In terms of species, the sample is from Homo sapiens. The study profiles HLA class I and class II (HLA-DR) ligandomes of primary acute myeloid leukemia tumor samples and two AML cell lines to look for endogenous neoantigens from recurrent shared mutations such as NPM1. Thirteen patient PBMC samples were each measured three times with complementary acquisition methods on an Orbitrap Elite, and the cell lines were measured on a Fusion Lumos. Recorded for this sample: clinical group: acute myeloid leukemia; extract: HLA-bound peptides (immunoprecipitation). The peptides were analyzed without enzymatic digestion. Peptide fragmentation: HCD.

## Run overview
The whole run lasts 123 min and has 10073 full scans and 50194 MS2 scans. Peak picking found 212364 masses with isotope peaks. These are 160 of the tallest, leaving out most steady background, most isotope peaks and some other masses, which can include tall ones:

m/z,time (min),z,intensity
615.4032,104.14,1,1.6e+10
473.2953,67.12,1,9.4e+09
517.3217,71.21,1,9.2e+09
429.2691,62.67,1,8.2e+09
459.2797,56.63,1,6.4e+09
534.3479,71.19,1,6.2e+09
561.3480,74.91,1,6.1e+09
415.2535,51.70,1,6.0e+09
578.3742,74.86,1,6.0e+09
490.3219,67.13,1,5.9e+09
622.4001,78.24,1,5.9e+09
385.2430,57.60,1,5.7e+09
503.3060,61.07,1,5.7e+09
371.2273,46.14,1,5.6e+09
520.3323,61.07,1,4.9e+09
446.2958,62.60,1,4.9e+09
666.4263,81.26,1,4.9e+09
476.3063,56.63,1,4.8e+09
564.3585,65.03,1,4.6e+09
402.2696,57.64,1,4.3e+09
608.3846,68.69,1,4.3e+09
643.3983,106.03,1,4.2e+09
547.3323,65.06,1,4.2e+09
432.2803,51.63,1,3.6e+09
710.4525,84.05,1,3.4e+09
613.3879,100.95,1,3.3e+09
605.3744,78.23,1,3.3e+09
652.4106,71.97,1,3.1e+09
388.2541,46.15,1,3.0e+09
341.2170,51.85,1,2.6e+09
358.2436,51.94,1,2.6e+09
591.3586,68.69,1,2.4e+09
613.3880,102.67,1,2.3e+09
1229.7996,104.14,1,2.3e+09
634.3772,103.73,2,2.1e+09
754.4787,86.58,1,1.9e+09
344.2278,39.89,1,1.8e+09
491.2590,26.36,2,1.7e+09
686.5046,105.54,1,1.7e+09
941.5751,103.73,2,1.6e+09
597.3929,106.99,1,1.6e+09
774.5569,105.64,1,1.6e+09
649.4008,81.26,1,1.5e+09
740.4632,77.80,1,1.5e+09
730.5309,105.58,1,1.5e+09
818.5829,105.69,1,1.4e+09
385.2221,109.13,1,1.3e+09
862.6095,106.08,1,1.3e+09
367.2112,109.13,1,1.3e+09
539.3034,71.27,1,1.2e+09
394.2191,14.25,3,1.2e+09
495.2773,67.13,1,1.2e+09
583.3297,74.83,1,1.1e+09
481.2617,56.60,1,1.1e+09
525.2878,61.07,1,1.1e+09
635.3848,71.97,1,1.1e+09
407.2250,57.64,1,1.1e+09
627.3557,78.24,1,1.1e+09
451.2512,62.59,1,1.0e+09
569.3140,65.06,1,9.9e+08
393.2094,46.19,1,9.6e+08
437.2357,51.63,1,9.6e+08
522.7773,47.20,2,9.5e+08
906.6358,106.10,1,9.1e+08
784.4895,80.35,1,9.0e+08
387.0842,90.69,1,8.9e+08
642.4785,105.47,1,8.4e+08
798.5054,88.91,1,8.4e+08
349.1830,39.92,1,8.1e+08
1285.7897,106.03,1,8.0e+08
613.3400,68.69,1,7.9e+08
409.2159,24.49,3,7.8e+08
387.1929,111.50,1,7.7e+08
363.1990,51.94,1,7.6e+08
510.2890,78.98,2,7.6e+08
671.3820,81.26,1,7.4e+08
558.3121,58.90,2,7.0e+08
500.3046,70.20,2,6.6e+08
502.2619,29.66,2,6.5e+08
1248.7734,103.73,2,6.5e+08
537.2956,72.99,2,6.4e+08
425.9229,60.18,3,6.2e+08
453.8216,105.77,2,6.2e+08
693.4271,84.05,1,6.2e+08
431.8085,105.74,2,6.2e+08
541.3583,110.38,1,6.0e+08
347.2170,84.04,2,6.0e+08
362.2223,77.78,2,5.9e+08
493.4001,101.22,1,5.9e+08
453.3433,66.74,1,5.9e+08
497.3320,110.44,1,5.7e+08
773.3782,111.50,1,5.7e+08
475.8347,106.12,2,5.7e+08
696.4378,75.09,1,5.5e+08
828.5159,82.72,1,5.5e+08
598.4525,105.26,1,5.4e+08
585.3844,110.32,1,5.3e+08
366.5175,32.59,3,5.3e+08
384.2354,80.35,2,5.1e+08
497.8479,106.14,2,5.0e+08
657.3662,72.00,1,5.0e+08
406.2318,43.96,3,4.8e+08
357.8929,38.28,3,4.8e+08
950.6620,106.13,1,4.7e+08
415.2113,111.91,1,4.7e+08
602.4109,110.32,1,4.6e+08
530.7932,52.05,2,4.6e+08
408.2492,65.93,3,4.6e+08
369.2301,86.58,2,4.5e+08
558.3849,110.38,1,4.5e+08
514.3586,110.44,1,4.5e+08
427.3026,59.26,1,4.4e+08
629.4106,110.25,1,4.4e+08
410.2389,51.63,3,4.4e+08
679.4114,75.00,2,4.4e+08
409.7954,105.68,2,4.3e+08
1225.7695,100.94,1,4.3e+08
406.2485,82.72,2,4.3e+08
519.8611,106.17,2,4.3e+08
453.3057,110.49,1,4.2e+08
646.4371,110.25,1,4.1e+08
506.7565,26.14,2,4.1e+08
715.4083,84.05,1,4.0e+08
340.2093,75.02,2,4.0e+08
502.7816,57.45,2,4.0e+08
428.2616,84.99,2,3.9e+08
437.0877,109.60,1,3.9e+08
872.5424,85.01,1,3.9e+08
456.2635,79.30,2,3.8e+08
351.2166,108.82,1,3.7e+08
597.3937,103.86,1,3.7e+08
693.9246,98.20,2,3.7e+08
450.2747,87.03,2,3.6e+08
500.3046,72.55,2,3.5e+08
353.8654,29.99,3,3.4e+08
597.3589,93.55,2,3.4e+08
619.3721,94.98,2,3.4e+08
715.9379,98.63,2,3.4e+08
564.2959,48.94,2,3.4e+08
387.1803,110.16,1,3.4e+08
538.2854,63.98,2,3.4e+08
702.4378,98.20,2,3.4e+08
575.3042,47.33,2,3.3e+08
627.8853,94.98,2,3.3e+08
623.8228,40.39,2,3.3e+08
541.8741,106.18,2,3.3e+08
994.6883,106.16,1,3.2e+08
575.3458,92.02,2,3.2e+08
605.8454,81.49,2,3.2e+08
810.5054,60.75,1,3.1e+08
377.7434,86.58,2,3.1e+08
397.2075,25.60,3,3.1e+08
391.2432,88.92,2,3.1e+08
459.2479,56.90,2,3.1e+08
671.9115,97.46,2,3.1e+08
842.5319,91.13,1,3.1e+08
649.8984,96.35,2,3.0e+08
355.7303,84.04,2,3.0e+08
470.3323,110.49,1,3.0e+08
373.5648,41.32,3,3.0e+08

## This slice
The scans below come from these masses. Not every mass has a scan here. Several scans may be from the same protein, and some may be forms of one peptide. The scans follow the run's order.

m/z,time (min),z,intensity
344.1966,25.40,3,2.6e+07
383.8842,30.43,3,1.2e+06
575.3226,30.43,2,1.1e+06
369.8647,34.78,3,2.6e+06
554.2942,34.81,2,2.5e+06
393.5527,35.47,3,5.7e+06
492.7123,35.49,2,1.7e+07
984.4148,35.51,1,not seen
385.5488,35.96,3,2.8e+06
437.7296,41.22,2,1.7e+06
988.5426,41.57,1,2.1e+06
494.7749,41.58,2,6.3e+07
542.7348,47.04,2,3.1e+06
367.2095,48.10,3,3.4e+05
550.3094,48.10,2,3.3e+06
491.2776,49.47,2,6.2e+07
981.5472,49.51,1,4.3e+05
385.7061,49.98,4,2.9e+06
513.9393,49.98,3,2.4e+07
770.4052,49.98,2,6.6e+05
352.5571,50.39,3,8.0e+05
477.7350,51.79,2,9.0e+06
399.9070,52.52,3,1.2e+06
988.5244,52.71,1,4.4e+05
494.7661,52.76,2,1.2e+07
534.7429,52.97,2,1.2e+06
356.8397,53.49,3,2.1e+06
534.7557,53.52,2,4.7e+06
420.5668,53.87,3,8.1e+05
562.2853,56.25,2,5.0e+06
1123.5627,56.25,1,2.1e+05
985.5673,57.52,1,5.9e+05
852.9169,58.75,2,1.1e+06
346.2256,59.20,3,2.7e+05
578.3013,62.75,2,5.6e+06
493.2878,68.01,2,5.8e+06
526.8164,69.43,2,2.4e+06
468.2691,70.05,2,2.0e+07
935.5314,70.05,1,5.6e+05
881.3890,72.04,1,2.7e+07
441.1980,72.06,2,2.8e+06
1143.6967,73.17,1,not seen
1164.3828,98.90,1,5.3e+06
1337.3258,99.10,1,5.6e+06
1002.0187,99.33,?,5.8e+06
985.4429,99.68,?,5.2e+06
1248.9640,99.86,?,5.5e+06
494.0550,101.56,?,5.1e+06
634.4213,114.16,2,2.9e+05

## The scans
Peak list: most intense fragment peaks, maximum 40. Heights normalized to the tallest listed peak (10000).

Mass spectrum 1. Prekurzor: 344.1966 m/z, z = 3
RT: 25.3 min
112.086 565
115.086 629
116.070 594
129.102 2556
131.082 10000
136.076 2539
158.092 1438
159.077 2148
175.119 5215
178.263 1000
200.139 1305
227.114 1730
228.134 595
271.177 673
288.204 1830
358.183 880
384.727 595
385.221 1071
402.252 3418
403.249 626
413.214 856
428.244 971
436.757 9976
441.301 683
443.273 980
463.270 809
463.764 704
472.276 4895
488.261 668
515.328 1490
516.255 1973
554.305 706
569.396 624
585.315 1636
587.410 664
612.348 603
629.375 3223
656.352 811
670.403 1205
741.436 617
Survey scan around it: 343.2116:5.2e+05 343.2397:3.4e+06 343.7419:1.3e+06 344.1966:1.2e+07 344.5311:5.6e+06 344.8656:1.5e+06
Candidate peptides:
1. KWSNNLRI (confidence 0.80)
2. TGRNLQVSR (confidence 0.15)
The evidence is split between these peptides.
Ions assigned, taking the likeliest candidate: R-NH3 immonium = 112.086 | b2^2+ = 158.092 | y2-NH3 = 271.177 | y2 = 288.204 | a4 = 488.261 | y4 = 515.328 | b4 = 516.255 | y5-NH3 = 612.348 | y5 = 629.375

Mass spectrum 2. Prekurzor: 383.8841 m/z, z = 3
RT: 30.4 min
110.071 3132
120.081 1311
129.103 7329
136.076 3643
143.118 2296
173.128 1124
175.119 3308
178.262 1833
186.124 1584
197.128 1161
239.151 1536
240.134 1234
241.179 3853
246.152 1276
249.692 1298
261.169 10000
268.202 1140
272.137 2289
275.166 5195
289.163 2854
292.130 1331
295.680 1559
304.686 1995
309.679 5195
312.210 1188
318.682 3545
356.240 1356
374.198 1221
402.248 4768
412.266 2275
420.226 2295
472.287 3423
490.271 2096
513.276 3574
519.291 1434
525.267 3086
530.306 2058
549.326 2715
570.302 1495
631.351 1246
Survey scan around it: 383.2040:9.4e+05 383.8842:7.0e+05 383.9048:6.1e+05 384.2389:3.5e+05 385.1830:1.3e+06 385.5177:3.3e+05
Candidate peptides:
1. KQYVTQINR (confidence 0.99)
Protein: Phosphatidylinositol 3,4,5-trisphosphate-dependent Rac exchanger 1 protein (PREX1, Q8TCU6)
Ions assigned: b2-H2O^2+ = 120.081 | Y immonium = 136.076 | y1 = 175.119 | b2-H2O = 239.151 | b2-NH3 = 240.134 | y2-NH3 = 272.137 | y2 = 289.163 | y3 = 402.248 | b3 = 420.226 | y4-NH3 = 513.276 | b4 = 519.291 | y4 = 530.306 | y5 = 631.351

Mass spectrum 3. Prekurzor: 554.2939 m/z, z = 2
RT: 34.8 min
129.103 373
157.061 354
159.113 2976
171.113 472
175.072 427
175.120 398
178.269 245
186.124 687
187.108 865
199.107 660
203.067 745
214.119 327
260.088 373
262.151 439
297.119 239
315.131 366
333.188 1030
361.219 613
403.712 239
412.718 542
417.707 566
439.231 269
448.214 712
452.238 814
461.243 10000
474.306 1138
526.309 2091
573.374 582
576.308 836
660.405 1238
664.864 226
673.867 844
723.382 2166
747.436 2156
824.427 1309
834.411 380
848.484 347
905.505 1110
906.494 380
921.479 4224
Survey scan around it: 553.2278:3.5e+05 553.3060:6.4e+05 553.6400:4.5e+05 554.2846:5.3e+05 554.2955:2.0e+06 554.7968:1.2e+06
Candidate peptides:
1. SVPTFKDGTR (confidence 0.99)
Protein: DNA replication factor Cdt1 (CDT1, Q9H211)
Ions assigned: a2 = 159.113 | internal-PT-CO = 171.113 | y1 = 175.120 | b2 = 187.108 | internal-PT = 199.107 | y3 = 333.188 | y7-H2O^2+ = 403.712 | y7^2+ = 412.718 | y4 = 448.214 | y8-H2O^2+ = 452.238 | y8^2+ = 461.243 | y5 = 576.308 | y6 = 723.382 | y7 = 824.427 | y8 = 921.479

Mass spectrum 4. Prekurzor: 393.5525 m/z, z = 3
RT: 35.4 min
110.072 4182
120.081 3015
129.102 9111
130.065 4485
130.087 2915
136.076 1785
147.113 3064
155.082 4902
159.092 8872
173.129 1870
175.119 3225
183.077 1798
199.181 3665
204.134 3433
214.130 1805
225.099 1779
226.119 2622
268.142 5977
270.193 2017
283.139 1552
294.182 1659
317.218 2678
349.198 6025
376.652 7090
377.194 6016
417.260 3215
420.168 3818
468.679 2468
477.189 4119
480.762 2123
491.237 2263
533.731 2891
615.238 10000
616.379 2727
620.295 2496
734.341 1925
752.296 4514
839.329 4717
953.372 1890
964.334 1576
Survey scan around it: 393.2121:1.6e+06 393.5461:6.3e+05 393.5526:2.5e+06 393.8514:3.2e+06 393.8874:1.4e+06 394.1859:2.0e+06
Candidate peptides:
1. RGYWGNKIGK (confidence 0.99)
Protein: Small ribosomal subunit protein uS5 (RPS2, P15880)
Ions assigned: y1-H2O = 129.102 | y1-NH3 = 130.087 | Y immonium = 136.076 | y1 = 147.113 | W immonium = 159.092 | y2 = 204.134 | b2 = 214.130 | y3 = 317.218 | a3 = 349.198 | b3 = 377.194 | y6 = 616.379 | b5 = 620.295 | b6 = 734.341

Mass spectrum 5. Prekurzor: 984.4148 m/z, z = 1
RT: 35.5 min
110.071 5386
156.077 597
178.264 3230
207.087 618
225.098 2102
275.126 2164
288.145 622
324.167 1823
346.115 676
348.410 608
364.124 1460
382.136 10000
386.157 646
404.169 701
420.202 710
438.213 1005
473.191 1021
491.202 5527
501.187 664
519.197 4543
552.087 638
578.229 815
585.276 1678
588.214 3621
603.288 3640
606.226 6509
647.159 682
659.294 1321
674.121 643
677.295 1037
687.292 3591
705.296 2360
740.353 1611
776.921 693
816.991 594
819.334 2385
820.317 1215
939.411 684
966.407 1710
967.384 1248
Candidate peptides:
1. DEHHSVNF (confidence 0.99)
Protein: Telomere-associated protein RIF1 (RIF1, Q5UIP0)
Ions assigned: H immonium = 110.071 | internal-HS-H2O = 207.087 | internal-HS = 225.098 | internal-HH = 275.126 | internal-HSV = 324.167 | b3 = 382.136 | internal-EHH-H2O = 386.157 | internal-EHH = 404.169 | internal-HSVN = 438.213 | a4 = 491.202 | b4-H2O = 501.187 | b4 = 519.197 | a5 = 578.229 | y5-H2O = 585.276 | b5-H2O = 588.214 | y5 = 603.288 | b5 = 606.226 | b6-H2O = 687.292 | b6 = 705.296 | y6 = 740.353 | b7 = 819.334 | prec-H2O = 966.407 | prec-NH3 = 967.384

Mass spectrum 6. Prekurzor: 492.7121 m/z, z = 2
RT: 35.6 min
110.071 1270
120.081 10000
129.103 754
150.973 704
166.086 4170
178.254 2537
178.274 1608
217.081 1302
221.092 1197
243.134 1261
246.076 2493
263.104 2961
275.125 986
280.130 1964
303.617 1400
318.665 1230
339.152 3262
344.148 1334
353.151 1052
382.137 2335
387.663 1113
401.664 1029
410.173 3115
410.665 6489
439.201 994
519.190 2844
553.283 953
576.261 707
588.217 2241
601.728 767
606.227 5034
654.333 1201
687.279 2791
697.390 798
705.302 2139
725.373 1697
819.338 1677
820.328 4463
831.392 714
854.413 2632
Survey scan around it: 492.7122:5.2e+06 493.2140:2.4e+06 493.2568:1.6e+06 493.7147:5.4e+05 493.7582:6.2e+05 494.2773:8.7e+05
Same neutral mass as scan 5, at another charge and at about the same time. The peaks in common include scan 5's b3, b4, b5 and b7.
Candidate peptides:
1. DEHHSVNF (confidence 0.99)
Protein: Telomere-associated protein RIF1 (RIF1, Q5UIP0)
Ions assigned: H immonium = 110.071 | F immonium = 120.081 | y1 = 166.086 | a2 = 217.081 | y2-NH3 = 263.104 | internal-HH = 275.125 | y2 = 280.130 | b5^2+ = 303.617 | b6-H2O^2+ = 344.148 | b6^2+ = 353.151 | b3 = 382.137 | b7-NH3^2+ = 401.664 | b7^2+ = 410.173 | b4 = 519.190 | b5-H2O = 588.217 | b5 = 606.227 | b6-H2O = 687.279 | b7 = 819.338

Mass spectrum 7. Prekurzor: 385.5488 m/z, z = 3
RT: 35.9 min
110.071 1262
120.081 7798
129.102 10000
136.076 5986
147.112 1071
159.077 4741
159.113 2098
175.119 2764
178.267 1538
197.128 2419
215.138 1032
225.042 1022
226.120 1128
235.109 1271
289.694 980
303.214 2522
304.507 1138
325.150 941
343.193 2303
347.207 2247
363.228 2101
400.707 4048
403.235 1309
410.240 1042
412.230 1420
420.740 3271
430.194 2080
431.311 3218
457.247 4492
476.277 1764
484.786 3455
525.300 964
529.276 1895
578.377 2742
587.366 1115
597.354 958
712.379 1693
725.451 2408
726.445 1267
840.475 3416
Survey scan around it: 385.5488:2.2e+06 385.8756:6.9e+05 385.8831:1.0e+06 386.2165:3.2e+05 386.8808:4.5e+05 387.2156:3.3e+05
Candidate peptides:
1. DAKDFFKRK (confidence 0.99)
Protein: Prefoldin subunit 5 (PFDN5, Q99471)
Ions assigned: F immonium = 120.081 | y1-H2O = 129.102 | y1 = 147.112 | a2 = 159.077 | y4^2+ = 289.694 | y2 = 303.214 | y8^3+ = 347.207 | y5^2+ = 363.228 | y6-NH3^2+ = 412.230 | y6^2+ = 420.740 | b4 = 430.194 | y3 = 431.311 | y7-NH3^2+ = 476.277 | y7^2+ = 484.786 | y4 = 578.377 | y5 = 725.451 | y6 = 840.475

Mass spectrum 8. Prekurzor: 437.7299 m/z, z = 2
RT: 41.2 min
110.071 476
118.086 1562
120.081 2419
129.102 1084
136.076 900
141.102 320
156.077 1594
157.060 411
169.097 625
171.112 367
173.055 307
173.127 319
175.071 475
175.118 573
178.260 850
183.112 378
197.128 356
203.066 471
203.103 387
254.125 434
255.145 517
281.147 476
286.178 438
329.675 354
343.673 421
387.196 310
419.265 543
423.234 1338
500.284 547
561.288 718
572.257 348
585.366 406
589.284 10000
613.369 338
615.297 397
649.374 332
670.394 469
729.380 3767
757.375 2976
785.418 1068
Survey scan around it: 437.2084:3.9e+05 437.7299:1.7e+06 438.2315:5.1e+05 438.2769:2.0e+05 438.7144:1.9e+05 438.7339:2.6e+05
Candidate peptides:
1. NRFGGGPAV (confidence 0.90)
Protein: Ubiquitin carboxyl-terminal hydrolase 20 (USP20, Q9Y2K6)
Ions assigned: y1 = 118.086 | F immonium = 120.081 | internal-PA-CO = 141.102 | internal-PA = 169.097 | y2-H2O = 171.112 | b2-NH3 = 254.125 | y3 = 286.178 | b7^2+ = 343.673 | a6 = 561.288 | b6-NH3 = 572.257 | b6 = 589.284 | a8 = 729.380 | b8 = 757.375

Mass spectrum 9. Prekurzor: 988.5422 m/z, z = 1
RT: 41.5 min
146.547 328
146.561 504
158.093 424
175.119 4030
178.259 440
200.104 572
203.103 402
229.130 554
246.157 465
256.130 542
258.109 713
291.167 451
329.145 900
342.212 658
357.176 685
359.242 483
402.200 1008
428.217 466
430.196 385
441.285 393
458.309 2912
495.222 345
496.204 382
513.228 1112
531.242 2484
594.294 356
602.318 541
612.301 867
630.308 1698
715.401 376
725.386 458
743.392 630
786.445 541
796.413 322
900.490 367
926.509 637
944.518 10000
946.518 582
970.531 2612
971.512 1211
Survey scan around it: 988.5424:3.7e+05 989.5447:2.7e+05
Candidate peptides:
1. TTAQEVLAR (confidence 0.99)
Protein: DNA replication factor Cdt1 (CDT1, Q9H211)
Ions assigned: y1 = 175.119 | internal-AQ = 200.104 | b2 = 203.103 | y2 = 246.157 | internal-QE = 258.109 | internal-AQE = 329.145 | internal-QEV = 357.176 | y3 = 359.242 | b4 = 402.200 | internal-AQEV = 428.217 | internal-TAQE = 430.196 | y4-NH3 = 441.285 | y4 = 458.309 | b5-H2O = 513.228 | b5 = 531.242 | a6 = 602.318 | b6-H2O = 612.301 | b6 = 630.308 | a7 = 715.401 | b7-H2O = 725.386 | b7 = 743.392 | y7 = 786.445 | b8-H2O = 796.413 | prec-H2O = 970.531 | prec-NH3 = 971.512

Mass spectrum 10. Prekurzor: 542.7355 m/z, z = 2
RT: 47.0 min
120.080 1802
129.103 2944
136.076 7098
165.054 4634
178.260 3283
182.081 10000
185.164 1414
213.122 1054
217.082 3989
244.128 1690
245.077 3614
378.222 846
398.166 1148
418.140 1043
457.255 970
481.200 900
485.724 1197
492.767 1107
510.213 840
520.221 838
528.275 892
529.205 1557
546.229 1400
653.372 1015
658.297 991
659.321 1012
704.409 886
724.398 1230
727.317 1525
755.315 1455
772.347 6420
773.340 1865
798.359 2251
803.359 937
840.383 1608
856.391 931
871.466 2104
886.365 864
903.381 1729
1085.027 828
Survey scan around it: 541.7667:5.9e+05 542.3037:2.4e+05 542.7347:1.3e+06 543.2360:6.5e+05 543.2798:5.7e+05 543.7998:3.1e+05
Candidate peptides:
1. DELKGDNMY (confidence 0.99)
Protein: Ubiquitin carboxyl-terminal hydrolase 20 (USP20, Q9Y2K6) (or a close relative)
Ions assigned: Y immonium = 136.076 | y1 = 182.081 | a2 = 217.082 | b2 = 245.077 | internal-GDNM = 418.140 | b6 = 658.297 | y6 = 727.317 | b7-NH3 = 755.315 | b7 = 772.347 | y7 = 840.383 | b8-NH3 = 886.365 | b8 = 903.381

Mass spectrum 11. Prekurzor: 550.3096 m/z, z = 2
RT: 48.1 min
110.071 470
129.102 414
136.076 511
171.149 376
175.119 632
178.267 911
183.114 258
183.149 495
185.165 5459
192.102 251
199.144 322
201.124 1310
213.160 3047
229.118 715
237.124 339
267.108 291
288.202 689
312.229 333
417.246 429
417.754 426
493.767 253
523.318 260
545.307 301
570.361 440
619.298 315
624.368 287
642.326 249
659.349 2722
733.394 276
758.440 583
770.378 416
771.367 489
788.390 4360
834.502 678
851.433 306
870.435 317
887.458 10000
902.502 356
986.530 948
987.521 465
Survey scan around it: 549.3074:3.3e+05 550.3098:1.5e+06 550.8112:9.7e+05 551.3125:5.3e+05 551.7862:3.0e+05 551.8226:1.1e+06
Candidate peptides:
1. LVVENQELR (confidence 0.99)
Protein: X-box-binding protein 1 (XBP1, P17861)
Ions assigned: internal-VV-CO = 171.149 | y1 = 175.119 | a2 = 185.165 | internal-VV = 199.144 | internal-VE-CO = 201.124 | b2 = 213.160 | internal-VE = 229.118 | y2 = 288.202 | b3 = 312.229 | y3 = 417.246 | y8^2+ = 493.767 | y4 = 545.307 | y5-NH3 = 642.326 | y5 = 659.349 | y6-H2O = 770.378 | y6-NH3 = 771.367 | y6 = 788.390 | y7-NH3 = 870.435 | y7 = 887.458 | y8 = 986.530

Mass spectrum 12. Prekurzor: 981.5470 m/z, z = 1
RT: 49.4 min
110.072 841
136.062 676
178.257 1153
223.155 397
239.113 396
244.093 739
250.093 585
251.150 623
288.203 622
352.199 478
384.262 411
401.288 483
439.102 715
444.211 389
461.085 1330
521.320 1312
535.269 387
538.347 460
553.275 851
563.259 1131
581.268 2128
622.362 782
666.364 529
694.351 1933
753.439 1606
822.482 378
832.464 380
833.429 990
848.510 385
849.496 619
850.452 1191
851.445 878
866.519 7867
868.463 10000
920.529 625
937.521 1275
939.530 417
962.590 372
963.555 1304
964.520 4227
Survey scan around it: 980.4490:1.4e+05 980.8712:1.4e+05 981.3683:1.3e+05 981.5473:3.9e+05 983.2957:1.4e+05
Candidate peptides:
1. DQVTHIRI (confidence 0.99)
Protein: Tyrosine-protein phosphatase non-receptor type 6 (PTPN6, P29350)
Ions assigned: H immonium = 110.072 | internal-HI-CO = 223.155 | internal-TH = 239.113 | b2 = 244.093 | internal-HI = 251.150 | y2 = 288.203 | internal-THI = 352.199 | y3 = 401.288 | b4 = 444.211 | y4-NH3 = 521.320 | y4 = 538.347 | a5 = 553.275 | b5-H2O = 563.259 | b5 = 581.268 | y5-NH3 = 622.362 | b6 = 694.351 | b7-NH3 = 833.429 | y7-H2O = 848.510 | y7-NH3 = 849.496 | b7 = 850.452 | y7 = 866.519 | prec-NH3 = 964.520

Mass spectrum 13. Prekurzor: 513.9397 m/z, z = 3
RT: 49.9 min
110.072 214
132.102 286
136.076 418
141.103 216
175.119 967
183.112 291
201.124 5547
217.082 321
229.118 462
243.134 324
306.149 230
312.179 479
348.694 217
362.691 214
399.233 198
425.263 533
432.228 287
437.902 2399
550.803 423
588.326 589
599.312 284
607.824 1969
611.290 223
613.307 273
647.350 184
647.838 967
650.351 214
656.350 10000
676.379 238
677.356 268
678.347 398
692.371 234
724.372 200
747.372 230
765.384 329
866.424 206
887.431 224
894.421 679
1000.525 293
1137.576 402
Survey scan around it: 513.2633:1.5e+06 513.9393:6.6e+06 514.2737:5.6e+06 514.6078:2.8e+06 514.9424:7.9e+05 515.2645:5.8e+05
Candidate peptides:
1. DLPNNRELYIHR (confidence 0.99)
Protein: Eukaryotic initiation factor 4A-III (EIF4A3, P38919)
Ions assigned: H immonium = 110.072 | Y immonium = 136.076 | y1 = 175.119 | a2 = 201.124 | b2 = 229.118 | internal-EL = 243.134 | y2 = 312.179 | internal-REL = 399.233 | y3 = 425.263 | y10^3+ = 437.902 | y8^2+ = 550.803 | y4 = 588.326 | y9-NH3^2+ = 599.312 | y9^2+ = 607.824 | internal-PNNRE = 611.290 | y10-H2O^2+ = 647.350 | y10-NH3^2+ = 647.838 | y10^2+ = 656.350 | internal-PNNREL = 724.372

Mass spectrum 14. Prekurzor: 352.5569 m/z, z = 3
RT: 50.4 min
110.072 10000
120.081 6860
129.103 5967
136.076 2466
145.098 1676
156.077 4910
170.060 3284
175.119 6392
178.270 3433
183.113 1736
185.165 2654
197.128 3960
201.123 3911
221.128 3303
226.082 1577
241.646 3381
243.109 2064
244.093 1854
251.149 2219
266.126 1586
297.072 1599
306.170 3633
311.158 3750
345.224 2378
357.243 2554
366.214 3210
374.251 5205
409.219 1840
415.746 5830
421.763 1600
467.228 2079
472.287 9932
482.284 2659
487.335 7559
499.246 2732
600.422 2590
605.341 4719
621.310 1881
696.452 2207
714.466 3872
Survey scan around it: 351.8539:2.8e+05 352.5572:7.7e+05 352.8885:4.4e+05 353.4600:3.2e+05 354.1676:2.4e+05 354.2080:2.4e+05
Candidate peptides:
1. LVENILAKR (confidence 0.95)
Protein: Phosphatidylinositol 3,4,5-trisphosphate-dependent Rac exchanger 1 protein (PREX1, Q8TCU6)
Ions assigned: y1 = 175.119 | a2 = 185.165 | y3 = 374.251 | y4 = 487.335 | y5 = 600.422 | y6 = 714.466

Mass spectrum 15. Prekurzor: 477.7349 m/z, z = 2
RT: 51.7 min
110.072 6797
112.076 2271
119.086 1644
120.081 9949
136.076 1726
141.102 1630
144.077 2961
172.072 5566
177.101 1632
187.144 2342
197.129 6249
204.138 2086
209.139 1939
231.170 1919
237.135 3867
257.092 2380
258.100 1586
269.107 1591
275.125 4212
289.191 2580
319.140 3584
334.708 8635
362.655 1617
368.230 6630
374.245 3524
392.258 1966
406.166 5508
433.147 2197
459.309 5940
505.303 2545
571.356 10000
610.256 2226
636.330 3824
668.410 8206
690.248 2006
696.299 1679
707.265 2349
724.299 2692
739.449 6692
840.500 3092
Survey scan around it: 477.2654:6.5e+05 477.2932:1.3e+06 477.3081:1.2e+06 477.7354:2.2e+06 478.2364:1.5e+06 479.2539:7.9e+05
Candidate peptides:
1. NGFMHHVL (confidence 0.90)
Protein: Phosphatidylinositol 3,4,5-trisphosphate-dependent Rac exchanger 1 protein (PREX1, Q8TCU6) (or a close relative)
Ions assigned: H immonium = 110.072 | F immonium = 120.081 | a2 = 144.077 | b2 = 172.072 | y2 = 231.170 | b3 = 319.140 | b6^2+ = 362.655 | y3 = 368.230 | internal-MHH = 406.166 | y5 = 636.330 | b6 = 724.299

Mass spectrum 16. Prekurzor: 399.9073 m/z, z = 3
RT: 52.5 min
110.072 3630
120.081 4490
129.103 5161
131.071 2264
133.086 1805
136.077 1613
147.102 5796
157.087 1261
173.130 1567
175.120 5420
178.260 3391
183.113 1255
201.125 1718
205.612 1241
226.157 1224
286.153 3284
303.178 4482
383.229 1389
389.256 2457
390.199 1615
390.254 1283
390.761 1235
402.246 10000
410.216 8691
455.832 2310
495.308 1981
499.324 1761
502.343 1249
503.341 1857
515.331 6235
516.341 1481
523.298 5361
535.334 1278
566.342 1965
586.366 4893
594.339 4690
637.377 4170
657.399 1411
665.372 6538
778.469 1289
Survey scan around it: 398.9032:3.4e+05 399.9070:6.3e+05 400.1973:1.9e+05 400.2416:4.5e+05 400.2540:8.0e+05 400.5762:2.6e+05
Candidate peptides:
1. EAARLAALVQR (confidence 0.99)
Protein: Coiled-coil domain-containing protein 85B (CCDC85B, Q15834)
Ions assigned: y1 = 175.120 | b4-H2O^2+ = 205.612 | y2-NH3 = 286.153 | y2 = 303.178 | y3 = 402.246 | b4-H2O = 410.216 | y9^2+ = 499.324 | y4 = 515.331 | b5-H2O = 523.298 | y5 = 586.366 | b6-H2O = 594.339 | y6 = 657.399 | b7-H2O = 665.372 | b8-H2O = 778.469

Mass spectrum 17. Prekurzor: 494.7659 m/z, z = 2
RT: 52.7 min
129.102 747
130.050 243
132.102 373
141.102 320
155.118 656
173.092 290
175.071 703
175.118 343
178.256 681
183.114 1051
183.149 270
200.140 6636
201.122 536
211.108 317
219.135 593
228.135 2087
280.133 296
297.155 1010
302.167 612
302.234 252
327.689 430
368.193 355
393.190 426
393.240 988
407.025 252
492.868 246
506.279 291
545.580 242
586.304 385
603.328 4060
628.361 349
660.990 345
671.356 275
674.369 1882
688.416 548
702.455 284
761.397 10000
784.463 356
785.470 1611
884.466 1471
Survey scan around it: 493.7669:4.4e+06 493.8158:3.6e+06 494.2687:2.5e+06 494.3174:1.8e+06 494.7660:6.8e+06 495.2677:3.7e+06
Candidate peptides:
1. NLSAPIMSR (confidence 0.99)
Protein: DNA replication licensing factor MCM6 (MCM6, Q14566)
Ions assigned: y1 = 175.118 | internal-LS-H2O = 183.114 | a2 = 200.140 | internal-LS = 201.122 | b2-NH3 = 211.108 | b2 = 228.135 | b3-H2O = 297.155 | y5^2+ = 302.167 | b4-H2O = 368.193 | y3 = 393.190 | y4 = 506.279 | y5-NH3 = 586.304 | y5 = 603.328 | y6 = 674.369 | y7 = 761.397

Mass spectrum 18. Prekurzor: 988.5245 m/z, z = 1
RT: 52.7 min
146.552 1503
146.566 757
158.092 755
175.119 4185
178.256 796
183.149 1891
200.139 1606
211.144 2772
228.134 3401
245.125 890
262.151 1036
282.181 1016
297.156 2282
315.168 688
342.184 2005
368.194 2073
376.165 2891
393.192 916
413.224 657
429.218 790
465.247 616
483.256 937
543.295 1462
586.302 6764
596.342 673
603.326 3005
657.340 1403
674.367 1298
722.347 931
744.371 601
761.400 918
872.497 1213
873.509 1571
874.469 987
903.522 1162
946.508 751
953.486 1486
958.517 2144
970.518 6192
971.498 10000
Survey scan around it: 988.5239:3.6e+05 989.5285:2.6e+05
Same neutral mass as scan 17, at another charge and at about the same time. The peaks in common include that scan's b2, y1, y3, y5, y6 and y7.
Candidate peptides:
1. NLSAPIMSR (confidence 0.99)
Protein: DNA replication licensing factor MCM6 (MCM6, Q14566)
Ions assigned: y1 = 175.119 | internal-PI-CO = 183.149 | a2 = 200.139 | internal-PI = 211.144 | b2 = 228.134 | y2 = 262.151 | internal-API = 282.181 | b3 = 315.168 | internal-PIM = 342.184 | b4-H2O = 368.194 | y3 = 393.192 | internal-APIM = 413.224 | internal-PIMS = 429.218 | b5-H2O = 465.247 | b5 = 483.256 | y5-NH3 = 586.302 | b6 = 596.342 | y5 = 603.326 | y6-NH3 = 657.340 | y6 = 674.367 | y7-NH3 = 744.371 | y7 = 761.400 | prec-H2O = 970.518 | prec-NH3 = 971.498

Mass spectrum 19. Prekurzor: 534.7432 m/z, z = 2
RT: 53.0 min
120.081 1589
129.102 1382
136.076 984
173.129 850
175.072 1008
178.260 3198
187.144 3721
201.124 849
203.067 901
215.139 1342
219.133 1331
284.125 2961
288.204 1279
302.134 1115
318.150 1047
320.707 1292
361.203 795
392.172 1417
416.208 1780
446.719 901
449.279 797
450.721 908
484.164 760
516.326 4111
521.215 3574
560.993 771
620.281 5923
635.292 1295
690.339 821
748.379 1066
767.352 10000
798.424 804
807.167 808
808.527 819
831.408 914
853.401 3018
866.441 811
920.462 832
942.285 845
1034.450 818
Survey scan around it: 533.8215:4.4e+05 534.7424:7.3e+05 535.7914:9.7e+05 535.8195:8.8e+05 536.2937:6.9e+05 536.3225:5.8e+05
Candidate peptides:
1. DSVFVENCR (confidence 0.99)
Protein: Phosphatidylinositol 3,4,5-trisphosphate-dependent Rac exchanger 1 protein (PREX1, Q8TCU6)
Ions assigned: F immonium = 120.081 | a2 = 175.072 | b2 = 203.067 | b3-H2O = 284.125 | b3 = 302.134 | y3 = 392.172 | y4 = 521.215 | y5 = 620.281 | y6 = 767.352

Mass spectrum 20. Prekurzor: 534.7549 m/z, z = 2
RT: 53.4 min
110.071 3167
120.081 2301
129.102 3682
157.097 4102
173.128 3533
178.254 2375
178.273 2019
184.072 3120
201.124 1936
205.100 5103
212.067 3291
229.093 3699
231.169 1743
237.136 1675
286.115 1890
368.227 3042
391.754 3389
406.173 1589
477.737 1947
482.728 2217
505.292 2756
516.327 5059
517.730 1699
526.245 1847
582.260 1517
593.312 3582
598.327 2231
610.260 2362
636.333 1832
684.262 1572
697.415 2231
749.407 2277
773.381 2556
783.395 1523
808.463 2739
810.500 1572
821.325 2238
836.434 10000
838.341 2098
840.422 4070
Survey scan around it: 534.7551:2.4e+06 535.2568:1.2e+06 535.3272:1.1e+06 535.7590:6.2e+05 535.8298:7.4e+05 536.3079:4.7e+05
Compared with scan 15, the neutral mass is about 114.04 Da heavier. Shared peaks include scan 15's y2, y3 and y5. Shifted by that mass: that scan's b2 to 286.115 (b3 here), b6 to 838.341 (b7 here).
Candidate peptides:
1. NNGFMHHVL (confidence 0.99)
Protein: Phosphatidylinositol 3,4,5-trisphosphate-dependent Rac exchanger 1 protein (PREX1, Q8TCU6)
Ions assigned: H immonium = 110.071 | F immonium = 120.081 | b2-NH3 = 212.067 | b2 = 229.093 | y2 = 231.169 | b3 = 286.115 | y3 = 368.227 | y8^2+ = 477.737 | y4 = 505.292 | prec-NH3^2+ = 526.245 | y5 = 636.333 | b6-NH3 = 684.262 | y6 = 783.395 | b7-NH3 = 821.325 | b7 = 838.341 | y7 = 840.422

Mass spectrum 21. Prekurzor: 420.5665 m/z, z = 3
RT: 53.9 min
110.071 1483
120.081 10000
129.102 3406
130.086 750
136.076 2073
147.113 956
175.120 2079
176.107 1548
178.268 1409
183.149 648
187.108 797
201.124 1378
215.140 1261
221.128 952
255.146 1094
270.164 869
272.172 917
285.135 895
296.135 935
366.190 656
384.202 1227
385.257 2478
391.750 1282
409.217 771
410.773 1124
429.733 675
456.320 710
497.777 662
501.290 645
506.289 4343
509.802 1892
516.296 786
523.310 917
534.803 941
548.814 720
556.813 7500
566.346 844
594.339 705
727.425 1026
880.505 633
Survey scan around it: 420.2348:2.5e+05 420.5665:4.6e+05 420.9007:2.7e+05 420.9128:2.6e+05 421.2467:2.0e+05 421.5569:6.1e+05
Candidate peptides:
1. FTNDRLQLPR (confidence 0.99)
Protein: Leucyl-cystinyl aminopeptidase (LNPEP, Q9UIQ6)
Ions assigned: F immonium = 120.081 | y1 = 175.120 | a2 = 221.128 | y2-NH3 = 255.146 | y2 = 272.172 | y3 = 385.257 | y6^2+ = 391.750 | y8-NH3^2+ = 497.777 | y8^2+ = 506.289 | y9^2+ = 556.813 | y7-NH3 = 880.505

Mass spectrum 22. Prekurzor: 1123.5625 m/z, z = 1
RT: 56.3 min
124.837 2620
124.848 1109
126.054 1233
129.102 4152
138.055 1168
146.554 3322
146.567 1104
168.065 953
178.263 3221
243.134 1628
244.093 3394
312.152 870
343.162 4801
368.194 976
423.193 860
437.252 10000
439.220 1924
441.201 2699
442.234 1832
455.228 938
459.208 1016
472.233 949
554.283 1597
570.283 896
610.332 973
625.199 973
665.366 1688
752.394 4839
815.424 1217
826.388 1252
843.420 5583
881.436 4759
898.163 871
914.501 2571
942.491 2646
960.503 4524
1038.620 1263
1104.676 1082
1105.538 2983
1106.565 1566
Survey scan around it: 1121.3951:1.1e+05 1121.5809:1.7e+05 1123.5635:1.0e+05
Candidate peptides:
1. IEESIDRVY (confidence 0.99)
Protein: DNA replication licensing factor MCM6 (MCM6, Q14566)
Ions assigned: b2 = 243.134 | y3 = 437.252 | b4-H2O = 441.201 | b4 = 459.208 | b5-H2O = 554.283 | y5 = 665.366 | y6 = 752.394 | a7 = 815.424 | b7-NH3 = 826.388 | b7 = 843.420 | y7 = 881.436 | a8 = 914.501 | b8 = 942.491

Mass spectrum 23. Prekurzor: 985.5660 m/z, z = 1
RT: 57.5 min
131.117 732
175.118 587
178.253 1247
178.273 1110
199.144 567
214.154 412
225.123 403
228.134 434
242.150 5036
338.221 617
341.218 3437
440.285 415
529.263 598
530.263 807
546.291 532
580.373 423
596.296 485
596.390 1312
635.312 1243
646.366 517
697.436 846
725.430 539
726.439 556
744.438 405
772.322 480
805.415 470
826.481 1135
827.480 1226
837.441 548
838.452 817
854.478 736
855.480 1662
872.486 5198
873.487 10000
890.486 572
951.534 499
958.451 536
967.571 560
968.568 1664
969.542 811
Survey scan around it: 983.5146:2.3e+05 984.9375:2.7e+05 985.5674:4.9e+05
Candidate peptides:
1. IQVVREEL (confidence 0.99)
Protein: Signal recognition particle subunit SRP68 (SRP68, Q9UHB9)
Ions assigned: a2 = 214.154 | b2 = 242.150 | b3 = 341.218 | b4 = 440.285 | y4-NH3 = 529.263 | y4 = 546.291 | b5 = 596.390 | a6 = 697.436 | b6 = 725.430 | y6 = 744.438 | a7 = 826.481 | b7-NH3 = 837.441 | b7 = 854.478 | y7 = 872.486 | prec-H2O = 967.571

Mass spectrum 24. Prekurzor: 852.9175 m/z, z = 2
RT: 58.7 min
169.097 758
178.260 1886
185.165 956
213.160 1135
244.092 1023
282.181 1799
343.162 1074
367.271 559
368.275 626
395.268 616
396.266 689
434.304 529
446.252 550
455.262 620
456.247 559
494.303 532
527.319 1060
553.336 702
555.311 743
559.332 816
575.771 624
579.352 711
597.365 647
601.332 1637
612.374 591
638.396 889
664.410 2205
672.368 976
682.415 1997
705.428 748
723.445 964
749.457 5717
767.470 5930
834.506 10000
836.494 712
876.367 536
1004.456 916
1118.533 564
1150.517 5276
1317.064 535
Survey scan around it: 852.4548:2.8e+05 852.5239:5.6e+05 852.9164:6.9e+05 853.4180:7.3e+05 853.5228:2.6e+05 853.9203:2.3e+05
Candidate peptides:
1. LVENVPYCDAPTQKQ (confidence 0.90)
Protein: Complex III assembly factor LYRM7 (LYRM7, Q5U5X0)
Ions assigned: a2 = 185.165 | b2 = 213.160 | internal-VEN = 343.162 | internal-PTQK = 455.262 | b4 = 456.247 | a5 = 527.319 | b5 = 555.311 | y10^2+ = 575.771 | y5 = 601.332 | y6 = 672.368 | y10 = 1150.517

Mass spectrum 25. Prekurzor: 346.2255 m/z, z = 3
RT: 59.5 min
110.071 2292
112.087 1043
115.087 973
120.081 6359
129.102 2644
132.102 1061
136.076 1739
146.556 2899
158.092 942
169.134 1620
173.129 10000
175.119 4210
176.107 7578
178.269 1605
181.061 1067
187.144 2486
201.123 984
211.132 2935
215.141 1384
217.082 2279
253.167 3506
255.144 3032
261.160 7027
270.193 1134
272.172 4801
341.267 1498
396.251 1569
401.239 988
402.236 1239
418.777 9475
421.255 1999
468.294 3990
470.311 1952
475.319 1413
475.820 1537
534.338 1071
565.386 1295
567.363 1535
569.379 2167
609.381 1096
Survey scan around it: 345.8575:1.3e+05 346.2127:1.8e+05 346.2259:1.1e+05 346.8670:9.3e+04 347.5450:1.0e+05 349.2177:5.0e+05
Candidate peptides:
1. SLLRVPVPR (confidence 0.99)
Protein: Homeobox protein HMX2 (HMX2, A2RU54)
Ions assigned: R-NH3 immonium = 112.087 | y1-NH3 = 158.092 | a2 = 173.129 | y1 = 175.119 | b2 = 201.123 | y2-NH3 = 255.144 | internal-LR = 270.193 | y2 = 272.172 | y7^2+ = 418.777 | y4 = 468.294 | b4 = 470.311 | y8^2+ = 475.319 | y8^2+ isotope = 475.820 | y5 = 567.363 | b5 = 569.379

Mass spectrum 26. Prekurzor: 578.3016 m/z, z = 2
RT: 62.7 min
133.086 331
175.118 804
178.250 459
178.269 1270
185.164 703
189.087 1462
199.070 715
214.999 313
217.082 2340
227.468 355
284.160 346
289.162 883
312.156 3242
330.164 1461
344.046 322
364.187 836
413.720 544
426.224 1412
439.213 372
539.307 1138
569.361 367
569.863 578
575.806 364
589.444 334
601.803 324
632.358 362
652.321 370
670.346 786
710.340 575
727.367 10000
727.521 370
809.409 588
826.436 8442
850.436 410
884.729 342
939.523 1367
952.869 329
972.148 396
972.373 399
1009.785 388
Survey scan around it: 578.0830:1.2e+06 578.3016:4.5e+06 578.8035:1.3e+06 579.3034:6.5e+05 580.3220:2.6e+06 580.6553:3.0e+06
Candidate peptides:
1. DTIVGMLHNR (confidence 0.99)
Protein: DNA replication factor Cdt1 (CDT1, Q9H211)
Ions assigned: y1 = 175.118 | a2 = 189.087 | b2-H2O = 199.070 | b2 = 217.082 | y2 = 289.162 | b3-H2O = 312.156 | b3 = 330.164 | y6^2+ = 364.187 | y7^2+ = 413.720 | y3 = 426.224 | internal-GMLH = 439.213 | y4 = 539.307 | y5 = 670.346 | y6-NH3 = 710.340 | y6 = 727.367 | y7-NH3 = 809.409 | y7 = 826.436 | y8 = 939.523

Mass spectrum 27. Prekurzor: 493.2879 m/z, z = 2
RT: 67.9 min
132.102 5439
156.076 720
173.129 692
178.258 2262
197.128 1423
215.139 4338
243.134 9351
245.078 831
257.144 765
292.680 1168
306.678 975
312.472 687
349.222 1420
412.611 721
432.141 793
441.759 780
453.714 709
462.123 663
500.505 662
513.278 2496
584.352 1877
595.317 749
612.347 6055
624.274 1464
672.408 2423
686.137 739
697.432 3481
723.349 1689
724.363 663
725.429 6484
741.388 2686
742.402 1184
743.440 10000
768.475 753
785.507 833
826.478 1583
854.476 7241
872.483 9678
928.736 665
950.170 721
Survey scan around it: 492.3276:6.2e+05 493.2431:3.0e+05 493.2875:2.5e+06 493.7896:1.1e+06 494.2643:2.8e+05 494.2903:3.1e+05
Candidate peptides:
1. IENRVLEL (confidence 0.99)
Protein: Tyrosine-protein phosphatase non-receptor type 6 (PTPN6, P29350)
Ions assigned: y1 = 132.102 | a2 = 215.139 | b2 = 243.134 | b4^2+ = 257.144 | b5^2+ = 306.678 | b4 = 513.278 | a5 = 584.352 | b5-NH3 = 595.317 | b5 = 612.347 | a6 = 697.432 | b6 = 725.429 | y6 = 743.440 | a7 = 826.478 | b7 = 854.476 | y7 = 872.483

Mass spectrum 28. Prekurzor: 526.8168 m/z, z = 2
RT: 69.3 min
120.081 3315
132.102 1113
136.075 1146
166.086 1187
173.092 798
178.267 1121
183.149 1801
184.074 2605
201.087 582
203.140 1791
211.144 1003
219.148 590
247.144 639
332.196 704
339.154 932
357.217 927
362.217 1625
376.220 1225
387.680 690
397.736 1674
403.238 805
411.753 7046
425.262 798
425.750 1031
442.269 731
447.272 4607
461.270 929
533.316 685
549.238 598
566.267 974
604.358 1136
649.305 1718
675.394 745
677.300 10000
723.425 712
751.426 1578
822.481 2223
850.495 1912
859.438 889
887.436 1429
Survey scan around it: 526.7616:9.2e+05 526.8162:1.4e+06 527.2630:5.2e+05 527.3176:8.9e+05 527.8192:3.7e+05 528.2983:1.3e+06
Candidate peptides:
1. TRFKAFVAI (confidence 0.99)
Protein: Small ribosomal subunit protein uS5 (RPS2, P15880)
Ions assigned: F immonium = 120.081 | y1 = 132.102 | y2 = 203.140 | b6^2+ = 376.220 | b7^2+ = 425.750 | b8^2+ = 461.270 | b4 = 533.316 | b5 = 604.358 | b6 = 751.426 | b7 = 850.495

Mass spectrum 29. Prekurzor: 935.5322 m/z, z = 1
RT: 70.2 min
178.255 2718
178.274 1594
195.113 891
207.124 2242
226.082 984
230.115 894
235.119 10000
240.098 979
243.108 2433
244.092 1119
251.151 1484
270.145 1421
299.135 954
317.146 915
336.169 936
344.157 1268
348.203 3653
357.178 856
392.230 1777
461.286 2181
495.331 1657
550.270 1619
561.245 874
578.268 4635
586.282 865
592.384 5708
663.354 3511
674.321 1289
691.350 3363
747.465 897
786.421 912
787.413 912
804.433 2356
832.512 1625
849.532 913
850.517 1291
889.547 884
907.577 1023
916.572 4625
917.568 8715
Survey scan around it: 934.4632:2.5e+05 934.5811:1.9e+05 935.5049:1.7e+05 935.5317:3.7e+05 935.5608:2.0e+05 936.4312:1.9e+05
Candidate peptides:
1. NQTPHLLL (confidence 0.99)
Protein: Cytoskeleton-associated protein 2 (CKAP2, Q8WWK9)
Ions assigned: b2 = 243.108 | internal-TPH = 336.169 | b3 = 344.157 | internal-PHL = 348.203 | internal-PHLL = 461.286 | y4 = 495.331 | a5 = 550.270 | b5-NH3 = 561.245 | b5 = 578.268 | y5 = 592.384 | a6 = 663.354 | b6-NH3 = 674.321 | b6 = 691.350 | b7-H2O = 786.421 | b7-NH3 = 787.413 | b7 = 804.433

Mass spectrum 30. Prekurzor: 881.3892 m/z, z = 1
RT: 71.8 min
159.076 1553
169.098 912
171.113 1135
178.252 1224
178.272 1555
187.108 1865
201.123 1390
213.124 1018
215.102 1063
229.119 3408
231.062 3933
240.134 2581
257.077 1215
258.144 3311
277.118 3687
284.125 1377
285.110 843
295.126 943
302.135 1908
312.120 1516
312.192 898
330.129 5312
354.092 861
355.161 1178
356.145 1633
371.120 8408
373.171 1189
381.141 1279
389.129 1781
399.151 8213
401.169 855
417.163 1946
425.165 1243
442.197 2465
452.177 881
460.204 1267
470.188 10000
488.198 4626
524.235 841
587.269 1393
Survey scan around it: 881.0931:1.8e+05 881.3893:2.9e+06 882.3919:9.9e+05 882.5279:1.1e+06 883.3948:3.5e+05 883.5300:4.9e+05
Candidate peptides:
1. DDVSAVEF (confidence 0.99)
Protein: BOS complex subunit NOMO2 (NOMO2, Q5JPE7) (or a close relative)
Ions assigned: internal-SA = 159.076 | internal-VS-H2O = 169.098 | internal-AV = 171.113 | internal-VS = 187.108 | internal-VE-CO = 201.123 | internal-DV = 215.102 | internal-VE = 229.119 | b2 = 231.062 | internal-VSA-H2O = 240.134 | internal-VSA = 258.144 | y2-H2O = 277.118 | y2 = 295.126 | a3 = 302.135 | b3 = 330.129 | internal-DVSA = 373.171 | b4-H2O = 399.151 | b4 = 417.163 | a5 = 460.204 | b5-H2O = 470.188 | b5 = 488.198 | b6 = 587.269

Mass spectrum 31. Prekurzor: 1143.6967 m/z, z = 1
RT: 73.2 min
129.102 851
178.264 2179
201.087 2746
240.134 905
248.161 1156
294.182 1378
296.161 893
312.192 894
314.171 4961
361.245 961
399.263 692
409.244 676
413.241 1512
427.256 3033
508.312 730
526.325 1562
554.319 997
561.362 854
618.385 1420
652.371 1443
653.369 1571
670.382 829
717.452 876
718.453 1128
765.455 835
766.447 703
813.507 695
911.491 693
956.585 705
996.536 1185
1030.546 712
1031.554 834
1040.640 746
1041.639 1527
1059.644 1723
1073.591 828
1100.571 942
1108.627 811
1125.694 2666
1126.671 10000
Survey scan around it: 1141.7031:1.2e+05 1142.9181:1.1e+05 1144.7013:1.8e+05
Candidate peptides:
1. EAIIVGSIITK (confidence 0.99)
Protein: Bystin (BYSL, Q13895)
Ions assigned: y1-H2O = 129.102 | b2 = 201.087 | y2 = 248.161 | b3 = 314.171 | y3 = 361.245 | a4 = 399.263 | b4 = 427.256 | b5-H2O = 508.312 | b5 = 526.325 | y5 = 561.362 | y6 = 618.385 | b7-H2O = 652.371 | b7 = 670.382 | y7 = 717.452 | b8-H2O = 765.455 | y8-NH3 = 813.507 | prec-H2O = 1125.694 | prec-NH3 = 1126.671

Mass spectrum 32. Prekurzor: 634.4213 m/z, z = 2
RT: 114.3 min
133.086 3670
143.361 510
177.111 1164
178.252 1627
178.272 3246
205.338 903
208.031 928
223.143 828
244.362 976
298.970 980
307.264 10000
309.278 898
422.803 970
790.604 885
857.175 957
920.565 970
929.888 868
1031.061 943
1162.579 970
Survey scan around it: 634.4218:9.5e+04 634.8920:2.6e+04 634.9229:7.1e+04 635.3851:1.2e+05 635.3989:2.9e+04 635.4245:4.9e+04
Candidate peptides: no confident match

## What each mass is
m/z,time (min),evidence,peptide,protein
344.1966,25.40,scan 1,KWSNNLRI (uncertain),-
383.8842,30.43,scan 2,KQYVTQINR,PREX1
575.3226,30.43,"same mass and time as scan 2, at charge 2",KQYVTQINR,PREX1
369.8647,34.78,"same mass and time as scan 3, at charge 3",SVPTFKDGTR,CDT1
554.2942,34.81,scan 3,SVPTFKDGTR,CDT1
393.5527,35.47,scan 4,RGYWGNKIGK,RPS2
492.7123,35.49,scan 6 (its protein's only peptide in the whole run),DEHHSVNF,RIF1 (rests on one peptide)
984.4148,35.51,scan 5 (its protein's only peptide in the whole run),DEHHSVNF,RIF1 (rests on one peptide)
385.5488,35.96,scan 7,DAKDFFKRK,PFDN5
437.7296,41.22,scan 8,NRFGGGPAV,USP20
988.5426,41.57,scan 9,TTAQEVLAR,CDT1
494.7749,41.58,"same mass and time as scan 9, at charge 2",TTAQEVLAR,CDT1
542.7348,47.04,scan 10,DELKGDNMY,USP20 (or a close relative)
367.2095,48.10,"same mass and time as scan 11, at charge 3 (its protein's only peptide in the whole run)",LVVENQELR,XBP1 (rests on one peptide)
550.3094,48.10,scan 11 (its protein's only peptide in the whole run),LVVENQELR,XBP1 (rests on one peptide)
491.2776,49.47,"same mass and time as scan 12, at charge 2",DQVTHIRI,PTPN6
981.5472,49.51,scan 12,DQVTHIRI,PTPN6
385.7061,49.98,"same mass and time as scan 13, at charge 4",DLPNNRELYIHR,EIF4A3
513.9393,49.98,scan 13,DLPNNRELYIHR,EIF4A3
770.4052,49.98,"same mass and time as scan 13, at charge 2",DLPNNRELYIHR,EIF4A3
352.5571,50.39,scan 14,LVENILAKR,PREX1
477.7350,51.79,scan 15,NGFMHHVL,PREX1 (or a close relative)
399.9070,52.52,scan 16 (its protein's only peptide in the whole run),EAARLAALVQR,CCDC85B (rests on one peptide)
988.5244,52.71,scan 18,NLSAPIMSR,MCM6
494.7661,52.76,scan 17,NLSAPIMSR,MCM6
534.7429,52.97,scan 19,DSVFVENCR,PREX1
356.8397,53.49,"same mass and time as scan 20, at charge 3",NNGFMHHVL,PREX1
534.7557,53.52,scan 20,NNGFMHHVL,PREX1
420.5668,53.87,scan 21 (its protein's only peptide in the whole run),FTNDRLQLPR,LNPEP (rests on one peptide)
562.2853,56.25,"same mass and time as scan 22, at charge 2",IEESIDRVY,MCM6
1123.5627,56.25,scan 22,IEESIDRVY,MCM6
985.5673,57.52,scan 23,IQVVREEL,SRP68
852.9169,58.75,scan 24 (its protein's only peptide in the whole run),LVENVPYCDAPTQKQ,LYRM7 (rests on one peptide)
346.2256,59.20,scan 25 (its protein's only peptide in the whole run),SLLRVPVPR,HMX2 (rests on one peptide)
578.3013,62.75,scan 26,DTIVGMLHNR,CDT1
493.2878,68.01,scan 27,IENRVLEL,PTPN6
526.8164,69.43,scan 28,TRFKAFVAI,RPS2
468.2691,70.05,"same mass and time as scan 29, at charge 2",NQTPHLLL,CKAP2
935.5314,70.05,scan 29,NQTPHLLL,CKAP2
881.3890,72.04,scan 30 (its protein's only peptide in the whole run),DDVSAVEF,NOMO2 (or a close relative) (rests on one peptide)
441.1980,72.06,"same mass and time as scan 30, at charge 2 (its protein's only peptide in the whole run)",DDVSAVEF,NOMO2 (or a close relative) (rests on one peptide)
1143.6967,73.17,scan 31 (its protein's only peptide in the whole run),EAIIVGSIITK,BYSL (rests on one peptide)
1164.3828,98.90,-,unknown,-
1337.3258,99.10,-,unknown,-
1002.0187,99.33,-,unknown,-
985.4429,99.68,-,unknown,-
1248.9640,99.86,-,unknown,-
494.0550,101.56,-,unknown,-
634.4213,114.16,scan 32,unknown,-

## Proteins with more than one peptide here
- Scans 2, 14, 15, 19 and 20: 5 peptides of Phosphatidylinositol 3,4,5-trisphosphate-dependent Rac exchanger 1 protein (PREX1, Q8TCU6). These scans cover residues 573-581, 617-625, 894-902 and 1094-1102 of its 1659 residues. 1 of the peptides could also come from a close relative.
- Scans 3, 9 and 26: 3 peptides of DNA replication factor Cdt1 (CDT1, Q9H211). These scans cover residues 201-210, 254-263 and 358-366 of its 546 residues.
- Scans 4 and 28: 2 peptides of Small ribosomal subunit protein uS5 (RPS2, P15880). These scans cover residues 122-130 and 167-176 of its 293 residues.
- Scans 8 and 10: 2 peptides of Ubiquitin carboxyl-terminal hydrolase 20 (USP20, Q9Y2K6). These scans cover residues 550-558 and 766-774 of its 914 residues. 1 of the peptides could also come from a close relative.
- Scans 12 and 27: 2 peptides of Tyrosine-protein phosphatase non-receptor type 6 (PTPN6, P29350). These scans cover residues 47-54 and 223-230 of its 595 residues.
- Scans 17, 18 and 22: 2 peptides of DNA replication licensing factor MCM6 (MCM6, Q14566). These scans cover residues 521-529 and 559-567 of its 821 residues.